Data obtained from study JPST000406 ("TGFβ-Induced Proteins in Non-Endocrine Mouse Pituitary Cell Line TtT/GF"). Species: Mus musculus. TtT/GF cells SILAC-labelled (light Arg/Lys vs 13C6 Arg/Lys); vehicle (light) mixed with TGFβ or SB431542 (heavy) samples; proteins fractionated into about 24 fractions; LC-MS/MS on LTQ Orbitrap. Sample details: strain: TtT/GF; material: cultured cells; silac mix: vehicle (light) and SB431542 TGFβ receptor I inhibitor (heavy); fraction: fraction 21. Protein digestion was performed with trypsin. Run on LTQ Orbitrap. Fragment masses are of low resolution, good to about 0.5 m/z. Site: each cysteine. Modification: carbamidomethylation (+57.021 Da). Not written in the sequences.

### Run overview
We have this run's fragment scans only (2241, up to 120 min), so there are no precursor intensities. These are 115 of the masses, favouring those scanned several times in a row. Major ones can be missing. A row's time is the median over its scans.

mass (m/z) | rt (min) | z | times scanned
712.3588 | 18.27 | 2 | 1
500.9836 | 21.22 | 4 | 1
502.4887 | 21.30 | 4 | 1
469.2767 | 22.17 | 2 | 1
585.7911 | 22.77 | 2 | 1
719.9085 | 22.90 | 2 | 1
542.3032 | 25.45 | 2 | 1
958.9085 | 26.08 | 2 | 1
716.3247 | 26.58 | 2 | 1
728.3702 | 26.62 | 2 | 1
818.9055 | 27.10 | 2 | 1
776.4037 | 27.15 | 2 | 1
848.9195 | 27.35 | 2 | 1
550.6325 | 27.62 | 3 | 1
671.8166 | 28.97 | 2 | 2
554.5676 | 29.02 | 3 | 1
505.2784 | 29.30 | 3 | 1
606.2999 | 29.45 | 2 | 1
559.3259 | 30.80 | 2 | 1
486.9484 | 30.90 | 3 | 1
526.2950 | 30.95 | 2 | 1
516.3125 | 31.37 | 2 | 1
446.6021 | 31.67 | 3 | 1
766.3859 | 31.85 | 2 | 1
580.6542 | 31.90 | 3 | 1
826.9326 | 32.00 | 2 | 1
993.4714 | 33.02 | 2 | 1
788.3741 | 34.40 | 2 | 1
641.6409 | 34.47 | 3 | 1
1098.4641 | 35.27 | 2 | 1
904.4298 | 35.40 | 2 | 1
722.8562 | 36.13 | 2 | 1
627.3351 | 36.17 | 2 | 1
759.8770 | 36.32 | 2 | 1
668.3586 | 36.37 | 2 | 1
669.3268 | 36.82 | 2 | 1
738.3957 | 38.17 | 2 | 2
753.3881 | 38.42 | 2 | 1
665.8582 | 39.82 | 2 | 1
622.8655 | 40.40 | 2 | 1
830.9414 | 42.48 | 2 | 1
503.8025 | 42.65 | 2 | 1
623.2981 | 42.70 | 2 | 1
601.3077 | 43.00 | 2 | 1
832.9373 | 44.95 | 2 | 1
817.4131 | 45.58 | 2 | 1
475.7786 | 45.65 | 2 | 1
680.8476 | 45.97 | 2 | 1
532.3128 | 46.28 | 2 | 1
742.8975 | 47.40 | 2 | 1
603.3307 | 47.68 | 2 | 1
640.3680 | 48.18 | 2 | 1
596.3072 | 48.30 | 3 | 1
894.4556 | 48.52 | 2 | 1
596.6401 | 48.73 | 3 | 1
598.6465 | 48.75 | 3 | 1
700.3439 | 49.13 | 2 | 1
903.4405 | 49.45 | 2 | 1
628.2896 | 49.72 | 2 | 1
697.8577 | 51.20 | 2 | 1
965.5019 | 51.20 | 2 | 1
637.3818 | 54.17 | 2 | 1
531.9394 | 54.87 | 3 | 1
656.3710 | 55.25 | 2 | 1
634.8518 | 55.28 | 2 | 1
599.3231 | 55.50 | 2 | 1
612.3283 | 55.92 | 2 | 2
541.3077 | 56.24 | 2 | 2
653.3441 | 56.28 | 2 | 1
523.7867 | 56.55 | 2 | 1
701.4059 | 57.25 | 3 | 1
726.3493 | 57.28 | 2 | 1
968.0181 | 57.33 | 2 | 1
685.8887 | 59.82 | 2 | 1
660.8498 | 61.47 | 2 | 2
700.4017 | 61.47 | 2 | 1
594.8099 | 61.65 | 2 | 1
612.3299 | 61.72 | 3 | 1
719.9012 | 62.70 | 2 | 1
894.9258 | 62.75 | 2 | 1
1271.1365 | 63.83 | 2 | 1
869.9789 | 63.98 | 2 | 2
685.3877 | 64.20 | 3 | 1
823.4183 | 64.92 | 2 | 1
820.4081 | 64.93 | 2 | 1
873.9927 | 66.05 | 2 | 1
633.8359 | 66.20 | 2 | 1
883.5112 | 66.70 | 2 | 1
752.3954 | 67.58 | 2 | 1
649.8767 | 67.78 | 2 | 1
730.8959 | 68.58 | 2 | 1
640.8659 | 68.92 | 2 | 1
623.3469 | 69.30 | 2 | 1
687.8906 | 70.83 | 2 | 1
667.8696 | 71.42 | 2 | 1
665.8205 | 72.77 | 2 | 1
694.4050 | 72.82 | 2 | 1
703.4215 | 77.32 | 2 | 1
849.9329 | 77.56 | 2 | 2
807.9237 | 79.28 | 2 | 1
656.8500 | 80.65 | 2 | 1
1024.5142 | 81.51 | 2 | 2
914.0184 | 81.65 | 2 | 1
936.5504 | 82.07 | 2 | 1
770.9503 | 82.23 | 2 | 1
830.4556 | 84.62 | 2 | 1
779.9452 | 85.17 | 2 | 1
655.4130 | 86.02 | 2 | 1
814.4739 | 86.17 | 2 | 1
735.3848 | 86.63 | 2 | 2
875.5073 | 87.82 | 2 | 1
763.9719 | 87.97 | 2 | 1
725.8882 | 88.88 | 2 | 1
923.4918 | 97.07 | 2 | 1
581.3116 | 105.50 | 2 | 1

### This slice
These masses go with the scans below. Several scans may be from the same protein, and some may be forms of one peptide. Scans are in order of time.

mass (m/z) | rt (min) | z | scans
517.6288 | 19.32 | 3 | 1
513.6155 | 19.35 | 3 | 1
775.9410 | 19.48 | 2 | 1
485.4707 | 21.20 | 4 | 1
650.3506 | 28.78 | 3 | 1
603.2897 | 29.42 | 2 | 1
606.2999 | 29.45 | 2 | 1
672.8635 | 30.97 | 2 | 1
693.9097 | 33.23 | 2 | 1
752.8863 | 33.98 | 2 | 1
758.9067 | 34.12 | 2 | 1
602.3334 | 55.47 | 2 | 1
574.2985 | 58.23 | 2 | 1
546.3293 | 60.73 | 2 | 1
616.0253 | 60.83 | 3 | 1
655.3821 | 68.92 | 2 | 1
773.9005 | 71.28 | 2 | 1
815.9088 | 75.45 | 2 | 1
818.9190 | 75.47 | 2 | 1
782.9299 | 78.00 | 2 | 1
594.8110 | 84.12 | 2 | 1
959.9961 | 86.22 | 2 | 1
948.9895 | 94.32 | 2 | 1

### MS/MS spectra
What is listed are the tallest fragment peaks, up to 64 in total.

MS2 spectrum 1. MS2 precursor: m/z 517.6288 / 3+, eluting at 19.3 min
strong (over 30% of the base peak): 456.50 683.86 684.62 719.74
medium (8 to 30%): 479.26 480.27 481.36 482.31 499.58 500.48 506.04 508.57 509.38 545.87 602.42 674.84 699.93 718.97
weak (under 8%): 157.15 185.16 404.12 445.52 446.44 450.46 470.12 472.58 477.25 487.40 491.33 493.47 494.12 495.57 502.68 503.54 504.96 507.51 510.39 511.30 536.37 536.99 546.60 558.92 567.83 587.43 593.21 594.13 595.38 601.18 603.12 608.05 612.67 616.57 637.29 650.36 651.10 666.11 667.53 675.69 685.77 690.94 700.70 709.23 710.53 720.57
Identified fragments: 595.38 y5 | 545.87 y9++ | 602.42 y10++ | 683.86 y11++ | 456.50 y11+++ | 719.74 y12++ | 185.16 b2 | 479.26 b8++ | 699.93 b12++ | 674.84 y11-H2O++ | 157.15 a2
Sequences that fit:
1. LAYLHSHK[Label:13C(6)]DEVVK[Label:13C(6)] (confident)

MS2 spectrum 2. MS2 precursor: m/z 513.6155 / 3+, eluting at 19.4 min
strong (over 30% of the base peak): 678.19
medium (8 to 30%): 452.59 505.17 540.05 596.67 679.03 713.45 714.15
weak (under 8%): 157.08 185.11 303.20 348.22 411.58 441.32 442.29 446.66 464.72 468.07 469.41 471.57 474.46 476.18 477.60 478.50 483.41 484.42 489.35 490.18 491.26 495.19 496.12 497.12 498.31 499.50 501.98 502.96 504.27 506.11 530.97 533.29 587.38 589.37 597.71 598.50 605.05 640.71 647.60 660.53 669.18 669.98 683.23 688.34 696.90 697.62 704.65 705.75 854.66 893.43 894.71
Against scan 1, the neutral mass is about 12.04 Da lighter. Recurring here: that scan's b2. Moved by the same mass, divided by the ion's charge: scan 1's y9++ to 540.05, y10++ to 596.67, y11++ to 678.19, y11+++ to 452.59, y12++ to 713.45.
Identified fragments: 589.37 y5 | 471.57 y8++ | 540.05 y9++ | 596.67 y10++ | 678.19 y11++ | 452.59 y11+++ | 713.45 y12++ | 185.11 b2 | 647.60 b11++ | 696.90 b12++
Sequences that fit:
1. LAYLHSHKDEVVK (confident)

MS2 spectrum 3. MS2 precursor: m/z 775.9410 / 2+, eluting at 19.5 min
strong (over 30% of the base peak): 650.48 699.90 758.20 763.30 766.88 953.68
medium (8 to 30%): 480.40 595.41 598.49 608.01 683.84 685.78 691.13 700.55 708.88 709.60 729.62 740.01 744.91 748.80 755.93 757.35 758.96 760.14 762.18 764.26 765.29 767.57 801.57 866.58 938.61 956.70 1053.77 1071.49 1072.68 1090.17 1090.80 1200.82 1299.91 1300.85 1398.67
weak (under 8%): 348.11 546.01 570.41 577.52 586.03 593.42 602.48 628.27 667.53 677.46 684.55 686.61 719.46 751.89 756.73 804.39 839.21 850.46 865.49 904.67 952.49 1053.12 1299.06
The same neutral mass as scan 1, in a different charge state and at about the same time. The peaks in common include that scan's b12++, y5, y9++, y10++ and y12++.
Identified fragments: 480.40 y4 | 595.41 y5 | 729.62 y6 | 866.58 y7 | 953.68 y8 | 1090.80 y9 | 546.01 y9++ | 602.48 y10++ | 719.46 y12++ | 348.11 b3 | 598.49 b5 | 956.70 b8 | 1071.49 b9 | 1200.82 b10 | 1299.91 b11 | 650.48 b11++ | 1398.67 b12 | 699.90 b12++ | 577.52 y5-H2O | 593.42 y10-H2O++ | 667.53 b6-H2O | 804.39 b7-H2O | 938.61 b8-H2O | 1053.77 b9-H2O | 570.41 a5 | 766.88 parent-H2O++ | 1072.68 b9 M+1 | 1300.85 b11 M+1
Sequences that fit:
1. LAYLHSHK[Label:13C(6)]DEVVK[Label:13C(6)] (confident)

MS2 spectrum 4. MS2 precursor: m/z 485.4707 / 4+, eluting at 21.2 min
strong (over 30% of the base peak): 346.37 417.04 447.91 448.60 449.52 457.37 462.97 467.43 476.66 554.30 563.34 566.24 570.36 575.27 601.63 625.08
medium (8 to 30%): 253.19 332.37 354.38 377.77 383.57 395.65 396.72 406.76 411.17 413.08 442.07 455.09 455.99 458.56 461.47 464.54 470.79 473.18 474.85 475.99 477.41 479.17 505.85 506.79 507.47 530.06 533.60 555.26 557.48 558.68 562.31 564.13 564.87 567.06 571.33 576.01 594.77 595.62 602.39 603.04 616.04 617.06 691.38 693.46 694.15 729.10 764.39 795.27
Identified fragments: 570.36 y4 | 764.39 y6 | 506.79 y8++ | 575.27 y9++ | 625.08 y10++ | 417.04 y10+++ | 693.46 y11++ | 462.97 y11+++ | 729.10 y12++ | 563.34 y14+++ | 601.63 y15+++ | 253.19 b2 | 554.30 b5 | 691.38 b6 | 346.37 b6++ | 464.54 b8++ | 617.06 b11++ | 457.37 b12+++ | 555.26 b5 M+1 | 571.33 y4 M+1
Sequences that fit:
1. HDVMAHVHTFGHCCPK[Label:13C(6)] (confident)

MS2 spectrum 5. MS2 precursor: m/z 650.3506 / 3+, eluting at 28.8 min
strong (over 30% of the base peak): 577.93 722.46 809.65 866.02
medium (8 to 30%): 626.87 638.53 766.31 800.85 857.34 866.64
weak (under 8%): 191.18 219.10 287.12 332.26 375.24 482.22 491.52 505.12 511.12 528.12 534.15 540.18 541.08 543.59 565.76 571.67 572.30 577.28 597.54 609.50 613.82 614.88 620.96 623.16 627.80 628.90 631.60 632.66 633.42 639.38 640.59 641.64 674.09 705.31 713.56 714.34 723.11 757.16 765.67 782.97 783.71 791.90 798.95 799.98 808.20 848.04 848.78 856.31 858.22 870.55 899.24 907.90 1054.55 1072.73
Identified fragments: 609.50 y11++ | 722.46 y13++ | 766.31 y14++ | 511.12 y14+++ | 809.65 y15++ | 540.18 y15+++ | 866.02 y16++ | 577.93 y16+++ | 626.87 y17+++ | 219.10 b2 | 713.56 y13-H2O++ | 800.85 y15-H2O++ or y15-NH3++ | 857.34 y16-H2O++ or y16-NH3++
Sequences that fit:
1. AFLSSPEHVNR[Label:13C(6)]PINGNGK[Label:13C(6)] (confident)

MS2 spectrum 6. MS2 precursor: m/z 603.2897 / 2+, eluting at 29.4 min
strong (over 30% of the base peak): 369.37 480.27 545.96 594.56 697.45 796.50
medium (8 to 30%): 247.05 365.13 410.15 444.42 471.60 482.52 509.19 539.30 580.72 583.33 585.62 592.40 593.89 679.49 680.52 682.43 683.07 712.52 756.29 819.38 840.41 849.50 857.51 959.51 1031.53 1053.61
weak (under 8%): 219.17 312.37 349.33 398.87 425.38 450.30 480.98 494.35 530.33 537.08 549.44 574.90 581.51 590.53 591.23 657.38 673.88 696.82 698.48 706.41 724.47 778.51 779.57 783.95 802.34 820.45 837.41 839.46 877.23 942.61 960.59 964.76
Identified fragments: 369.37 y3 | 583.33 y5 | 697.45 y6 | 349.33 y6++ | 796.50 y7 | 398.87 y7++ | 959.51 y8 | 480.27 y8++ | 545.96 y9++ | 247.05 b2 | 410.15 b3 | 509.19 b4 | 724.47 b6 | 837.41 b7 | 1031.53 b9 | 679.49 y6-H2O | 778.51 y7-H2O | 942.61 y8-NH3 | 706.41 b6-H2O | 819.38 b7-H2O | 219.17 a2 | 594.56 parent-H2O++ | 698.48 y6 M+1 | 960.59 y8 M+1
Sequences that fit:
1. DMYVNTIGHR (confident)

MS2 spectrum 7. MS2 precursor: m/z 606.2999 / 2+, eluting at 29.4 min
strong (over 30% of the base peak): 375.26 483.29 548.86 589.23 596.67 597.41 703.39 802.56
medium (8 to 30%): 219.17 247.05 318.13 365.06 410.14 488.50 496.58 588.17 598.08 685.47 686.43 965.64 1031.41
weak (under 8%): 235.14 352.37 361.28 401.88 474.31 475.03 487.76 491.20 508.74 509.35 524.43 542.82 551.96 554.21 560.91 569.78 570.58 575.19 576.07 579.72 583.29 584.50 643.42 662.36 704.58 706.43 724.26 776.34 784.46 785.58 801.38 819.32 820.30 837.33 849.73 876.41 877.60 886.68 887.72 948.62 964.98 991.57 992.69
Relative to scan 6, this peptide measures about 6.02 Da heavier. Shared peaks include scan 6's b2, b3, b4, b6, b7 and b9. Moved by the same mass: scan 6's y3 to 375.26, y5 to 589.23, y6 to 703.39, y7 to 802.56, y8 to 965.64.
Identified fragments: 318.13 y2 | 375.26 y3 | 488.50 y4 | 589.23 y5 | 703.39 y6 | 802.56 y7 | 965.64 y8 | 483.29 y8++ | 548.86 y9++ | 247.05 b2 | 410.14 b3 | 509.35 b4 | 724.26 b6 | 837.33 b7 | 1031.41 b9 | 685.47 y6-H2O | 686.43 y6-NH3 | 784.46 y7-H2O | 491.20 b4-H2O | 706.43 b6-H2O | 819.32 b7-H2O | 876.41 b8-H2O | 219.17 a2 | 597.41 parent-H2O++ | 704.58 y6 M+1
Sequences that fit:
1. DMYVNTIGHR[Label:13C(6)] (confident)

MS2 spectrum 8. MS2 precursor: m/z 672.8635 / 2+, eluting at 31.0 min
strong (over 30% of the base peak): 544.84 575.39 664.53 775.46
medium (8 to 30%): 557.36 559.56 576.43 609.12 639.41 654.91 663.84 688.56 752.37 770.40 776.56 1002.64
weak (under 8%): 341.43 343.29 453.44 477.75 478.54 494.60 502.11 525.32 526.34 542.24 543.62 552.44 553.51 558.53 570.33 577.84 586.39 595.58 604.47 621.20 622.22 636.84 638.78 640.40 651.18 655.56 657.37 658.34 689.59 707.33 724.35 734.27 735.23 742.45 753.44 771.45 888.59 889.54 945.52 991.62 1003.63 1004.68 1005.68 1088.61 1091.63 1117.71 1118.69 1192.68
Identified fragments: 341.43 y3 | 575.39 y5 | 688.56 y6 | 775.46 y7 | 888.59 y8 | 945.52 y9 | 1002.64 y10 | 1117.71 y11 | 559.56 y11++ | 609.12 y12++ | 343.29 b4 | 570.33 b7 | 657.37 b8 | 770.40 b9 | 1004.68 b11 | 1091.63 b12 | 1192.68 b13 | 557.36 y5-H2O | 552.44 b7-H2O | 639.41 b8-H2O | 752.37 b9-H2O | 742.45 a9 | 663.84 parent-H2O++ | 553.51 b7-H2O M+1 | 558.53 y5-H2O M+1 | 576.43 y5 M+1 | 640.40 b8-H2O M+1 | 658.34 b8 M+1 | 689.59 y6 M+1 | 753.44 b9-H2O M+1 | 771.45 b9 M+1 | 776.56 y7 M+1 | 889.54 y8 M+1 | 1003.63 y10 M+1 | 1005.68 b11 M+1 | 1118.69 y11 M+1
Sequences that fit:
1. GAVDGGLSIPHSTK[Label:13C(6)] (confident)

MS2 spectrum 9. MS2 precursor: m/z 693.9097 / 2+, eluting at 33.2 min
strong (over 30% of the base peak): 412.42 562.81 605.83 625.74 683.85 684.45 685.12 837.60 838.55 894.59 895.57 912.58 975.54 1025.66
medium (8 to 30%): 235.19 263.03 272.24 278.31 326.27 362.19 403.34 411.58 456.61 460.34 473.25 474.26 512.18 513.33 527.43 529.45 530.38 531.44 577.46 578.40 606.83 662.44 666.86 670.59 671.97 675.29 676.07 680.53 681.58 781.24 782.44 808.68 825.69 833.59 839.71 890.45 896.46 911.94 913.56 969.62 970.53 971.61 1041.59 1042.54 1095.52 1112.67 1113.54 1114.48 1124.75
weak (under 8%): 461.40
Identified fragments: 278.31 y2 | 412.42 y3 | 527.43 y4 | 825.69 y7 | 912.58 y8 | 1025.66 y9 | 513.33 y9++ | 1124.75 y10 | 562.81 y10++ | 362.19 b3 | 975.54 b9 | 895.57 y8-NH3 | 235.19 a2 | 662.44 a6 | 684.45 parent-H2O++ | 896.46 y8-NH3 M+1 | 913.56 y8 M+1
Sequences that fit:
1. YVVISQGLDK[Label:13C(6)]PR[Label:13C(6)] (confident)

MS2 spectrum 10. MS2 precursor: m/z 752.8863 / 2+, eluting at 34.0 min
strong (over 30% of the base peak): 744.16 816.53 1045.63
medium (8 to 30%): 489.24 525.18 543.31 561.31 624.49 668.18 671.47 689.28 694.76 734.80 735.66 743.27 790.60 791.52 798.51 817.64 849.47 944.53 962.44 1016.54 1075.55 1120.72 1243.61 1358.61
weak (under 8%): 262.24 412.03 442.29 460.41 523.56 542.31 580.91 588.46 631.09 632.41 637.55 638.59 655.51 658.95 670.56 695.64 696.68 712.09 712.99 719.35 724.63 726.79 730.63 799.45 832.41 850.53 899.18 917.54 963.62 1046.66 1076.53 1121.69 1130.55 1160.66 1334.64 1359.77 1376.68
Identified fragments: 262.24 y2 | 489.24 y4 | 588.46 y5 | 719.35 y6 | 816.53 y7 | 944.53 y8 | 1045.63 y9 | 1160.66 y10 | 580.91 y10++ | 624.49 y11++ | 1334.64 y12 | 668.18 y12++ | 724.63 y13++ | 561.31 b6 | 689.28 b7 | 917.54 b9 | 1016.54 b10 | 1130.55 b11 | 1243.61 b12 | 1358.61 b13 | 798.51 y7-H2O | 442.29 b5-H2O | 543.31 b6-H2O | 744.16 parent-H2O++ | 817.64 y7 M+1 | 1046.66 y9 M+1 | 1359.77 b13 M+1
Sequences that fit:
1. GLSSDTKPMVNLDK (confident)

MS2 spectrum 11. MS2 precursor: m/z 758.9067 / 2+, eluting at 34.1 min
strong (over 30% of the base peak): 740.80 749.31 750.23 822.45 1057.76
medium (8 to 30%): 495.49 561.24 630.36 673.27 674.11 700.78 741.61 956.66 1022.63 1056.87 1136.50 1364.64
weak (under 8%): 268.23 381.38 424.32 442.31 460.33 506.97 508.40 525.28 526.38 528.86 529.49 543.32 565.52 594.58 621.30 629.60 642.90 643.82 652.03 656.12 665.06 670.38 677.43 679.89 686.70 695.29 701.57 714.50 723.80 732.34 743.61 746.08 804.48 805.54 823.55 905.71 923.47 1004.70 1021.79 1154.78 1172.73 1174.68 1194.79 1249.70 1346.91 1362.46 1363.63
Compared with scan 10, the neutral mass is about 12.04 Da heavier. The peaks in common include scan 10's b6. Moved by the same mass, divided by the ion's charge: scan 10's y8 to 956.66, y9 to 1057.76, y10 to 1172.73, y11++ to 630.36, y12++ to 674.11.
Identified fragments: 268.23 y2 | 381.38 y3 | 495.49 y4 | 594.58 y5 | 822.45 y7 | 956.66 y8 | 1057.76 y9 | 529.49 y9++ | 1172.73 y10 | 630.36 y11++ | 674.11 y12++ | 460.33 b5 | 561.24 b6 | 695.29 b7 | 923.47 b9 | 1022.63 b10 | 1136.50 b11 | 1249.70 b12 | 1364.64 b13 | 804.48 y7-H2O | 1154.78 y10-H2O | 442.31 b5-H2O | 543.32 b6-H2O | 677.43 b7-H2O | 1004.70 b10-H2O | 750.23 parent-H2O++ | 823.55 y7 M+1
Sequences that fit:
1. GLSSDTK[Label:13C(6)]PMVNLDK[Label:13C(6)] (confident)

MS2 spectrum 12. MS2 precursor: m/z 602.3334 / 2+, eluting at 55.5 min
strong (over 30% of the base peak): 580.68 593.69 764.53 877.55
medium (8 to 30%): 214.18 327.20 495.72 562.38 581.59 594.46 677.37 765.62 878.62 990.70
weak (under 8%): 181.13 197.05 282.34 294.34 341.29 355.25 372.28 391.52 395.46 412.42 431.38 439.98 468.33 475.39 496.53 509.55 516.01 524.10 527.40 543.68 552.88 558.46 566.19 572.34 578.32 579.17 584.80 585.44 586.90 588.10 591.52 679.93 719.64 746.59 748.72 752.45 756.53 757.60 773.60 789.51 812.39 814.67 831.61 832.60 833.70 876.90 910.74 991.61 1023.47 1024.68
Identified fragments: 181.13 y1 | 294.34 y2 | 431.38 y3 | 562.38 y4 | 677.37 y5 | 764.53 y6 | 877.55 y7 | 990.70 y8 | 495.72 y8++ | 214.18 b2 | 327.20 b3 | 527.40 b5 | 773.60 b7 | 1023.47 b9 | 197.05 b2-NH3 | 756.53 b7-NH3 | 412.42 a4 | 593.69 parent-H2O++ | 765.62 y6 M+1 | 878.62 y7 M+1 | 991.61 y8 M+1
Sequences that fit:
1. VNILSDMHLR[Label:13C(6)] (confident)

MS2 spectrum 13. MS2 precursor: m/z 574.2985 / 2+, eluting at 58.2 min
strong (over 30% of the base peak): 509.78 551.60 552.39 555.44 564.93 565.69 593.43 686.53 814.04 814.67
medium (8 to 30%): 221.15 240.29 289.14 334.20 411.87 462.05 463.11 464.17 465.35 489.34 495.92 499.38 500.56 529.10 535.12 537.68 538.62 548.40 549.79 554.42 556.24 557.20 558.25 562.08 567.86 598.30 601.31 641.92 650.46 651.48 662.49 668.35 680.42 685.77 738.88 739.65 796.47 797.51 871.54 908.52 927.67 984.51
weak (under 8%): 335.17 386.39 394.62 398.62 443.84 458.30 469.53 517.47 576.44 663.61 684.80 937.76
Identified fragments: 240.29 y2 | 458.30 y4 | 555.44 y5 | 686.53 y6 | 814.67 y7 | 927.67 y8 | 984.51 y9 | 221.15 b2 | 334.20 b3 | 593.43 b5 | 908.52 b8 | 796.47 y7-H2O | 797.51 y7-NH3 | 576.44 b5-NH3 | 564.93 parent-H2O++
Sequences that fit:
1. YGIQMPAFSK[Label:13C(6)] (confident)

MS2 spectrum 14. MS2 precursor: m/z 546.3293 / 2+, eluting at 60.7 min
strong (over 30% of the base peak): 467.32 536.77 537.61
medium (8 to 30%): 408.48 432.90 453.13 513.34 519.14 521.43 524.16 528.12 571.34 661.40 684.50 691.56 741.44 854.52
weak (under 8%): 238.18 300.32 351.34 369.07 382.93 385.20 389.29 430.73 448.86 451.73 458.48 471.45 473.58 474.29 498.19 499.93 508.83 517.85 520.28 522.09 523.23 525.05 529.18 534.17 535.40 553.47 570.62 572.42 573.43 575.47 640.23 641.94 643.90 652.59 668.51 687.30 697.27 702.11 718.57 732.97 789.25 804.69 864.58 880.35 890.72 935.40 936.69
Identified fragments: 238.18 y2 | 351.34 y3 | 408.48 y4 | 521.43 y5 | 691.56 y7 | 804.69 y8 | 571.34 b6 | 684.50 b7 | 741.44 b8 | 854.52 b9 | 553.47 b6-H2O | 537.61 parent-H2O++ | 572.42 b6 M+1
Sequences that fit:
1. GETLGIIGLGR[Label:13C(6)] (confident)

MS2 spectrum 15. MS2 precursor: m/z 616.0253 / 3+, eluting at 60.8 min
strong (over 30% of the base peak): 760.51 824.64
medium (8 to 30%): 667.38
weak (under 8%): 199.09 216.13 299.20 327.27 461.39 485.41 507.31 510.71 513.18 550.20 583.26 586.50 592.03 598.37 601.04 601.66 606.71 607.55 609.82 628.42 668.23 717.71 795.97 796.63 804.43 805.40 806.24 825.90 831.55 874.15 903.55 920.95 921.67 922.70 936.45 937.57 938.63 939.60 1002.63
Identified fragments: 824.64 y7 | 921.67 y8 | 461.39 y8++ | 667.38 y12++ | 760.51 y13++ | 795.97 y14++ | 199.09 b2 | 327.27 b4 | 1002.63 y9-H2O | 922.70 y8 M+1
Sequences that fit:
1. VVGAWDPTVPVAEIK[Label:13C(6)]PR[Label:13C(6)] (confident)

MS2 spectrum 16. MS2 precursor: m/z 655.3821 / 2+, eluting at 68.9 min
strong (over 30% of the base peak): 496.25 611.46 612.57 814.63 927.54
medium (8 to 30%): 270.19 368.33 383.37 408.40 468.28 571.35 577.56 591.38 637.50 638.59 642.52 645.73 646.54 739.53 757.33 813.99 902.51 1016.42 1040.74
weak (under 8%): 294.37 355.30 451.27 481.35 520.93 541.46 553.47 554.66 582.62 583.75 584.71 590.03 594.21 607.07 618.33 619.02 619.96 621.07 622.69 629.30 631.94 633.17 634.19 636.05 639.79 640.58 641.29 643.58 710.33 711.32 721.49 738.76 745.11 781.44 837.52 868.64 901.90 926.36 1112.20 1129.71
Identified fragments: 294.37 y2 | 408.40 y3 | 571.35 y4 | 642.52 y5 | 757.33 y6 | 814.63 y7 | 927.54 y8 | 1040.74 y9 | 520.93 y9++ | 577.56 y10++ | 270.19 b3 | 383.37 b4 | 496.25 b5 | 739.53 b8 | 902.51 b9 | 1016.42 b10 | 1129.71 b11 | 721.49 b8-H2O | 355.30 a4 | 468.28 a5 | 646.54 parent-H2O++ | 643.58 y5 M+1
Sequences that fit:
1. GVLILGDAYNLR[Label:13C(6)] (confident)

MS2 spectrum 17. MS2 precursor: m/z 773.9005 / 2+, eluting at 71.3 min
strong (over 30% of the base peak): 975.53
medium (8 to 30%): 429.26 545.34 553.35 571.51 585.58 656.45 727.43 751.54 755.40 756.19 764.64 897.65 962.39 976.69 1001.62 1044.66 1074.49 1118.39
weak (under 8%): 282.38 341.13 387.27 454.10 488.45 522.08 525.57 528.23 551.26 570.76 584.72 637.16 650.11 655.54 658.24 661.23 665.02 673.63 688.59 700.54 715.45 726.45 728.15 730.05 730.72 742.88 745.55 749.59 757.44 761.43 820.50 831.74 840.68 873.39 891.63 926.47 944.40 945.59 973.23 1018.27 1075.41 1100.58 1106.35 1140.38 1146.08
Identified fragments: 282.38 y2 | 429.26 y3 | 528.23 y4 | 585.58 y5 | 656.45 y6 | 727.43 y7 | 840.68 y8 | 897.65 y9 | 1044.66 y10 | 820.50 b8 | 891.63 b9 | 962.39 b10 | 1118.39 b12 | 873.39 b9-H2O | 944.40 b10-H2O | 945.59 b10-NH3 | 1001.62 b11-H2O | 1100.58 b12-H2O
Sequences that fit:
1. ANDTTFGLAAGVFTR[Label:13C(6)] (confident)

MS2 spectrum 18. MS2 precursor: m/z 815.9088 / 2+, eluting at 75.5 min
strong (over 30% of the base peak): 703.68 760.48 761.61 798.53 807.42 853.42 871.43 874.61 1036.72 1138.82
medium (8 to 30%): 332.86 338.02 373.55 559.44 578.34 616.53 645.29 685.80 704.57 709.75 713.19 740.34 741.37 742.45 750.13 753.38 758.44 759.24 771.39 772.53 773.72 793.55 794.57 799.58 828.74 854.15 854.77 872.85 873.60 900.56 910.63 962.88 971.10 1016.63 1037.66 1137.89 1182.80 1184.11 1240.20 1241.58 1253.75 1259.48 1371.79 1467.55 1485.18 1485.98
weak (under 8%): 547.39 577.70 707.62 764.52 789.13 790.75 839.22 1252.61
Identified fragments: 373.55 y3 | 559.44 y4 | 616.53 y5 | 703.68 y6 | 760.48 y7 | 873.60 y8 | 1036.72 y9 | 1137.89 y10 | 1252.61 y11 | 758.44 b7 | 871.43 b8 | 1371.79 b13 | 740.34 b7-H2O | 853.42 b8-H2O | 910.63 b9-H2O | 704.57 y6 M+1
Sequences that fit:
1. GGTYDTYIGSGWLIK (confident)

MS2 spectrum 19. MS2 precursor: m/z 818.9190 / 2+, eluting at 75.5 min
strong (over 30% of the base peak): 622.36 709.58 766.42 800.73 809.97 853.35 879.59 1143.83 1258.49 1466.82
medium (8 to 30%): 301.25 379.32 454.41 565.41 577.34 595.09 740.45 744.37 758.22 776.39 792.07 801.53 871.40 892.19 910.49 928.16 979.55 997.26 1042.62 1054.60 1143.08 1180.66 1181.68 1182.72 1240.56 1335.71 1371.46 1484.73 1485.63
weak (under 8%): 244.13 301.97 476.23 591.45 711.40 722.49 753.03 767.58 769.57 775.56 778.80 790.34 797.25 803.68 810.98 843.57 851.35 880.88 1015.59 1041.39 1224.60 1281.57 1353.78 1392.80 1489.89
Compared with scan 18, the neutral mass is about 6.02 Da heavier. Shared peaks include scan 18's b7, b8 and b13. Shifted by that mass: that scan's y3 to 379.32, y4 to 565.41, y5 to 622.36, y6 to 709.58, y7 to 766.42.
Identified fragments: 379.32 y3 | 565.41 y4 | 622.36 y5 | 709.58 y6 | 766.42 y7 | 879.59 y8 | 1042.62 y9 | 1143.83 y10 | 711.40 y12++ | 790.34 y14++ | 595.09 b6 | 758.22 b7 | 871.40 b8 | 928.16 b9 | 1015.59 b10 | 1371.46 b13 | 1484.73 b14 | 753.03 y13-H2O++ | 476.23 b5-H2O | 577.34 b6-H2O | 740.45 b7-H2O | 853.35 b8-H2O | 910.49 b9-H2O | 997.26 b10-H2O | 1054.60 b11-H2O | 1353.78 b13-H2O | 1240.56 b12-H2O or y11-H2O | 1258.49 b12 or y11 | 809.97 parent-H2O++ | 767.58 y7 M+1 | 1485.63 b14 M+1
Sequences that fit:
1. GGTYDTYIGSGWLIK[Label:13C(6)] (confident)

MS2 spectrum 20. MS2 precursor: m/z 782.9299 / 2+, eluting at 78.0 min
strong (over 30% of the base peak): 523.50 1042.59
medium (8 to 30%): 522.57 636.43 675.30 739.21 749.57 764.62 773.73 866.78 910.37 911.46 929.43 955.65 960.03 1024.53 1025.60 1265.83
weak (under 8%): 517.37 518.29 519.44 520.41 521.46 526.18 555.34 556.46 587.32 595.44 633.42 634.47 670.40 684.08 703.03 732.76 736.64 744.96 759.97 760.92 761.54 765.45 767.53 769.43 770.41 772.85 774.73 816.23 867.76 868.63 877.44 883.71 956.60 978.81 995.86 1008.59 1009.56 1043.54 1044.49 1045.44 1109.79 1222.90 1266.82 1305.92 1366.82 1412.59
Identified fragments: 523.50 y4 | 636.43 y5 | 749.57 y6 | 877.44 y7 | 1109.79 y9 | 587.32 b5 | 929.43 b8 | 1042.59 b9 | 670.40 b6-H2O | 1024.53 b9-H2O | 773.73 parent-H2O++ | 1043.54 b9 M+1
Sequences that fit:
1. ENVIMTQILPCIK[Label:13C(6)] (confident)

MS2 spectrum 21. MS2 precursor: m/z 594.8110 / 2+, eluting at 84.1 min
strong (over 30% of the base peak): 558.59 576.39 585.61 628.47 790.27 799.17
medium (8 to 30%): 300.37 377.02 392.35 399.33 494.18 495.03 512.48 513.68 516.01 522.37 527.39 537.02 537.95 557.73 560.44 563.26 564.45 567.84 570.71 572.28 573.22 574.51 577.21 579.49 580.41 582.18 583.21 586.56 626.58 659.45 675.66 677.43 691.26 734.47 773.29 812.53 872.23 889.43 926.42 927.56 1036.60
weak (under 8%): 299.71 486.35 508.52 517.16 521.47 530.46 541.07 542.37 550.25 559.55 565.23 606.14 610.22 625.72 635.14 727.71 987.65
Identified fragments: 300.37 y2 | 399.33 y3 | 512.48 y4 | 812.53 y6 | 927.56 y7 | 537.95 y8++ | 563.26 b5 | 677.43 b6 | 790.27 b7 | 889.43 b8 | 1036.60 b9 | 773.29 b7-NH3 | 585.61 parent-H2O++
Sequences that fit:
1. GGFDWNLVFK[Label:13C(6)] (confident)

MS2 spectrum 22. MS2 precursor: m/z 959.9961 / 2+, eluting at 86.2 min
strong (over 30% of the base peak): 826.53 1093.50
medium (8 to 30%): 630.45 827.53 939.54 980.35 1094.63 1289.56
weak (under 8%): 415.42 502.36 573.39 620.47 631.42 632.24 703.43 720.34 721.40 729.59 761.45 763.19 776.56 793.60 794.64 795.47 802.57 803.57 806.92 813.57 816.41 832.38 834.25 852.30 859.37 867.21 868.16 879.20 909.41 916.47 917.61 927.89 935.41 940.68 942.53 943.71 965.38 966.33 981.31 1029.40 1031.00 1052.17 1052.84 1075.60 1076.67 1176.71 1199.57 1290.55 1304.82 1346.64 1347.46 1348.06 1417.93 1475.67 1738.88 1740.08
Identified fragments: 502.36 y4 | 630.45 y6 | 826.53 y8 | 939.54 y9 | 1052.84 y10 | 1199.57 y11 | 1475.67 y13 | 868.16 y15++ | 720.34 b6 | 980.35 b8 | 1093.50 b9 | 1289.56 b11 | 1417.93 b13 | 1738.88 b16 | 1075.60 b9-H2O | 1076.67 b9-NH3 | 631.42 y6 M+1 | 721.40 b6 M+1 | 827.53 y8 M+1 | 940.68 y9 M+1 | 981.31 b8 M+1 | 1094.63 b9 M+1 | 1290.55 b11 M+1 | 1740.08 b16 M+1
Sequences that fit:
1. LAMQEFM[Oxidation]ILPVGASSFR[Label:13C(6)] (confident)

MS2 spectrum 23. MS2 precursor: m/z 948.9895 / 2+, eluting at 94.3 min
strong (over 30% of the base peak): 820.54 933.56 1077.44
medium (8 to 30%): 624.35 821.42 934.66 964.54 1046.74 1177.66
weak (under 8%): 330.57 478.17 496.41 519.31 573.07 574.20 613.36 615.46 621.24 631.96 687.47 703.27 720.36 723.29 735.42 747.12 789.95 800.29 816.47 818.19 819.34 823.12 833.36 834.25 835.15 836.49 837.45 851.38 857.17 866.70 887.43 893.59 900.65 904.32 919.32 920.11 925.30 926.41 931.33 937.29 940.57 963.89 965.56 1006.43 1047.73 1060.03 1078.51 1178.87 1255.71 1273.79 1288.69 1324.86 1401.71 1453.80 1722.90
Compared with scan 22, the neutral mass is about 22.01 Da lighter. The peaks in common include that scan's b6. Moved by the same mass, divided by the ion's charge: scan 22's y11 to 1177.66, y13 to 1453.80, y15++ to 857.17.
Identified fragments: 496.41 y4 | 624.35 y6 | 723.29 y7 | 820.54 y8 | 933.56 y9 | 1046.74 y10 | 1177.66 y11 | 1324.86 y12 | 1453.80 y13 | 857.17 y15++ | 720.36 b6 | 851.38 b7 | 964.54 b8 | 1077.44 b9 | 1273.79 b11 | 1401.71 b13 | 1722.90 b16 | 703.27 b6-NH3 | 833.36 b7-H2O | 834.25 b7-NH3 | 821.42 y8 M+1 | 835.15 b7-NH3 M+1 | 934.66 y9 M+1 | 965.56 b8 M+1 | 1047.73 y10 M+1 | 1078.51 b9 M+1
Sequences that fit:
1. LAMQEFMILPVGASSFR (confident)

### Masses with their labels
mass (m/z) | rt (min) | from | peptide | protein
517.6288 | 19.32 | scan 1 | LAYLHSHK[Label:13C(6)]DEVVK[Label:13C(6)] | Iqgap1
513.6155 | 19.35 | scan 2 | LAYLHSHKDEVVK | Iqgap1
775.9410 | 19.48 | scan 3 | LAYLHSHK[Label:13C(6)]DEVVK[Label:13C(6)] | Iqgap1
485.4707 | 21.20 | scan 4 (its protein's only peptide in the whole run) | HDVMAHVHTFGHCCPK[Label:13C(6)] | Adsl (rests on one peptide)
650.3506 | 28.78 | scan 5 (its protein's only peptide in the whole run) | AFLSSPEHVNR[Label:13C(6)]PINGNGK[Label:13C(6)] | Gstp2 (or a close relative) (rests on one peptide)
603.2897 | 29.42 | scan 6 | DMYVNTIGHR | Eci1
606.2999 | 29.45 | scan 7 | DMYVNTIGHR[Label:13C(6)] | Eci1
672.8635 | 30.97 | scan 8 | GAVDGGLSIPHSTK[Label:13C(6)] | Rpl5
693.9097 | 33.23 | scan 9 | YVVISQGLDK[Label:13C(6)]PR[Label:13C(6)] | Lrp1
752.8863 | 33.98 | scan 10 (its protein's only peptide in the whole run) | GLSSDTKPMVNLDK | Sarnp (rests on one peptide)
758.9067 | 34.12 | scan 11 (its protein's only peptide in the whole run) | GLSSDTK[Label:13C(6)]PMVNLDK[Label:13C(6)] | Sarnp (rests on one peptide)
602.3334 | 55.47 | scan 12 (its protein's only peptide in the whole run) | VNILSDMHLR[Label:13C(6)] | Fxr1 (rests on one peptide)
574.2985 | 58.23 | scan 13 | YGIQMPAFSK[Label:13C(6)] | Iqgap1 (or a close relative)
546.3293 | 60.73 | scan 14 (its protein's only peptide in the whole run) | GETLGIIGLGR[Label:13C(6)] | Ctbp1 (rests on one peptide)
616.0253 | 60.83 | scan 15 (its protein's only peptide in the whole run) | VVGAWDPTVPVAEIK[Label:13C(6)]PR[Label:13C(6)] | Gpx7 (rests on one peptide)
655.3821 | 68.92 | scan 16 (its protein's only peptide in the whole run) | GVLILGDAYNLR[Label:13C(6)] | Sqle (rests on one peptide)
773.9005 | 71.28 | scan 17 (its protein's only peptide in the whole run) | ANDTTFGLAAGVFTR[Label:13C(6)] | Aldh9a1 (rests on one peptide)
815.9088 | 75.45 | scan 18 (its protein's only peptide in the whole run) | GGTYDTYIGSGWLIK | Fkbp10 (rests on one peptide)
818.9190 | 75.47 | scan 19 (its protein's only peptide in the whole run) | GGTYDTYIGSGWLIK[Label:13C(6)] | Fkbp10 (rests on one peptide)
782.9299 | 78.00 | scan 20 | ENVIMTQILPCIK[Label:13C(6)] | Ppp2r1a
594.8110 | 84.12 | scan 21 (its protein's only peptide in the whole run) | GGFDWNLVFK[Label:13C(6)] | Galnt2 (rests on one peptide)
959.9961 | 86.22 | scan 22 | LAMQEFM[Oxidation]ILPVGASSFR[Label:13C(6)] | Eno1
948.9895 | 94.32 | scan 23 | LAMQEFMILPVGASSFR | Eno1

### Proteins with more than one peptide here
- Scans 1, 2, 3 and 13: 2 peptides of Ras GTPase-activating-like protein IQGAP1 (Iqgap1, Q9JKF1). These scans cover residues 192-201 and 799-811 of its 1657 residues. 1 of the peptides could also come from a close relative.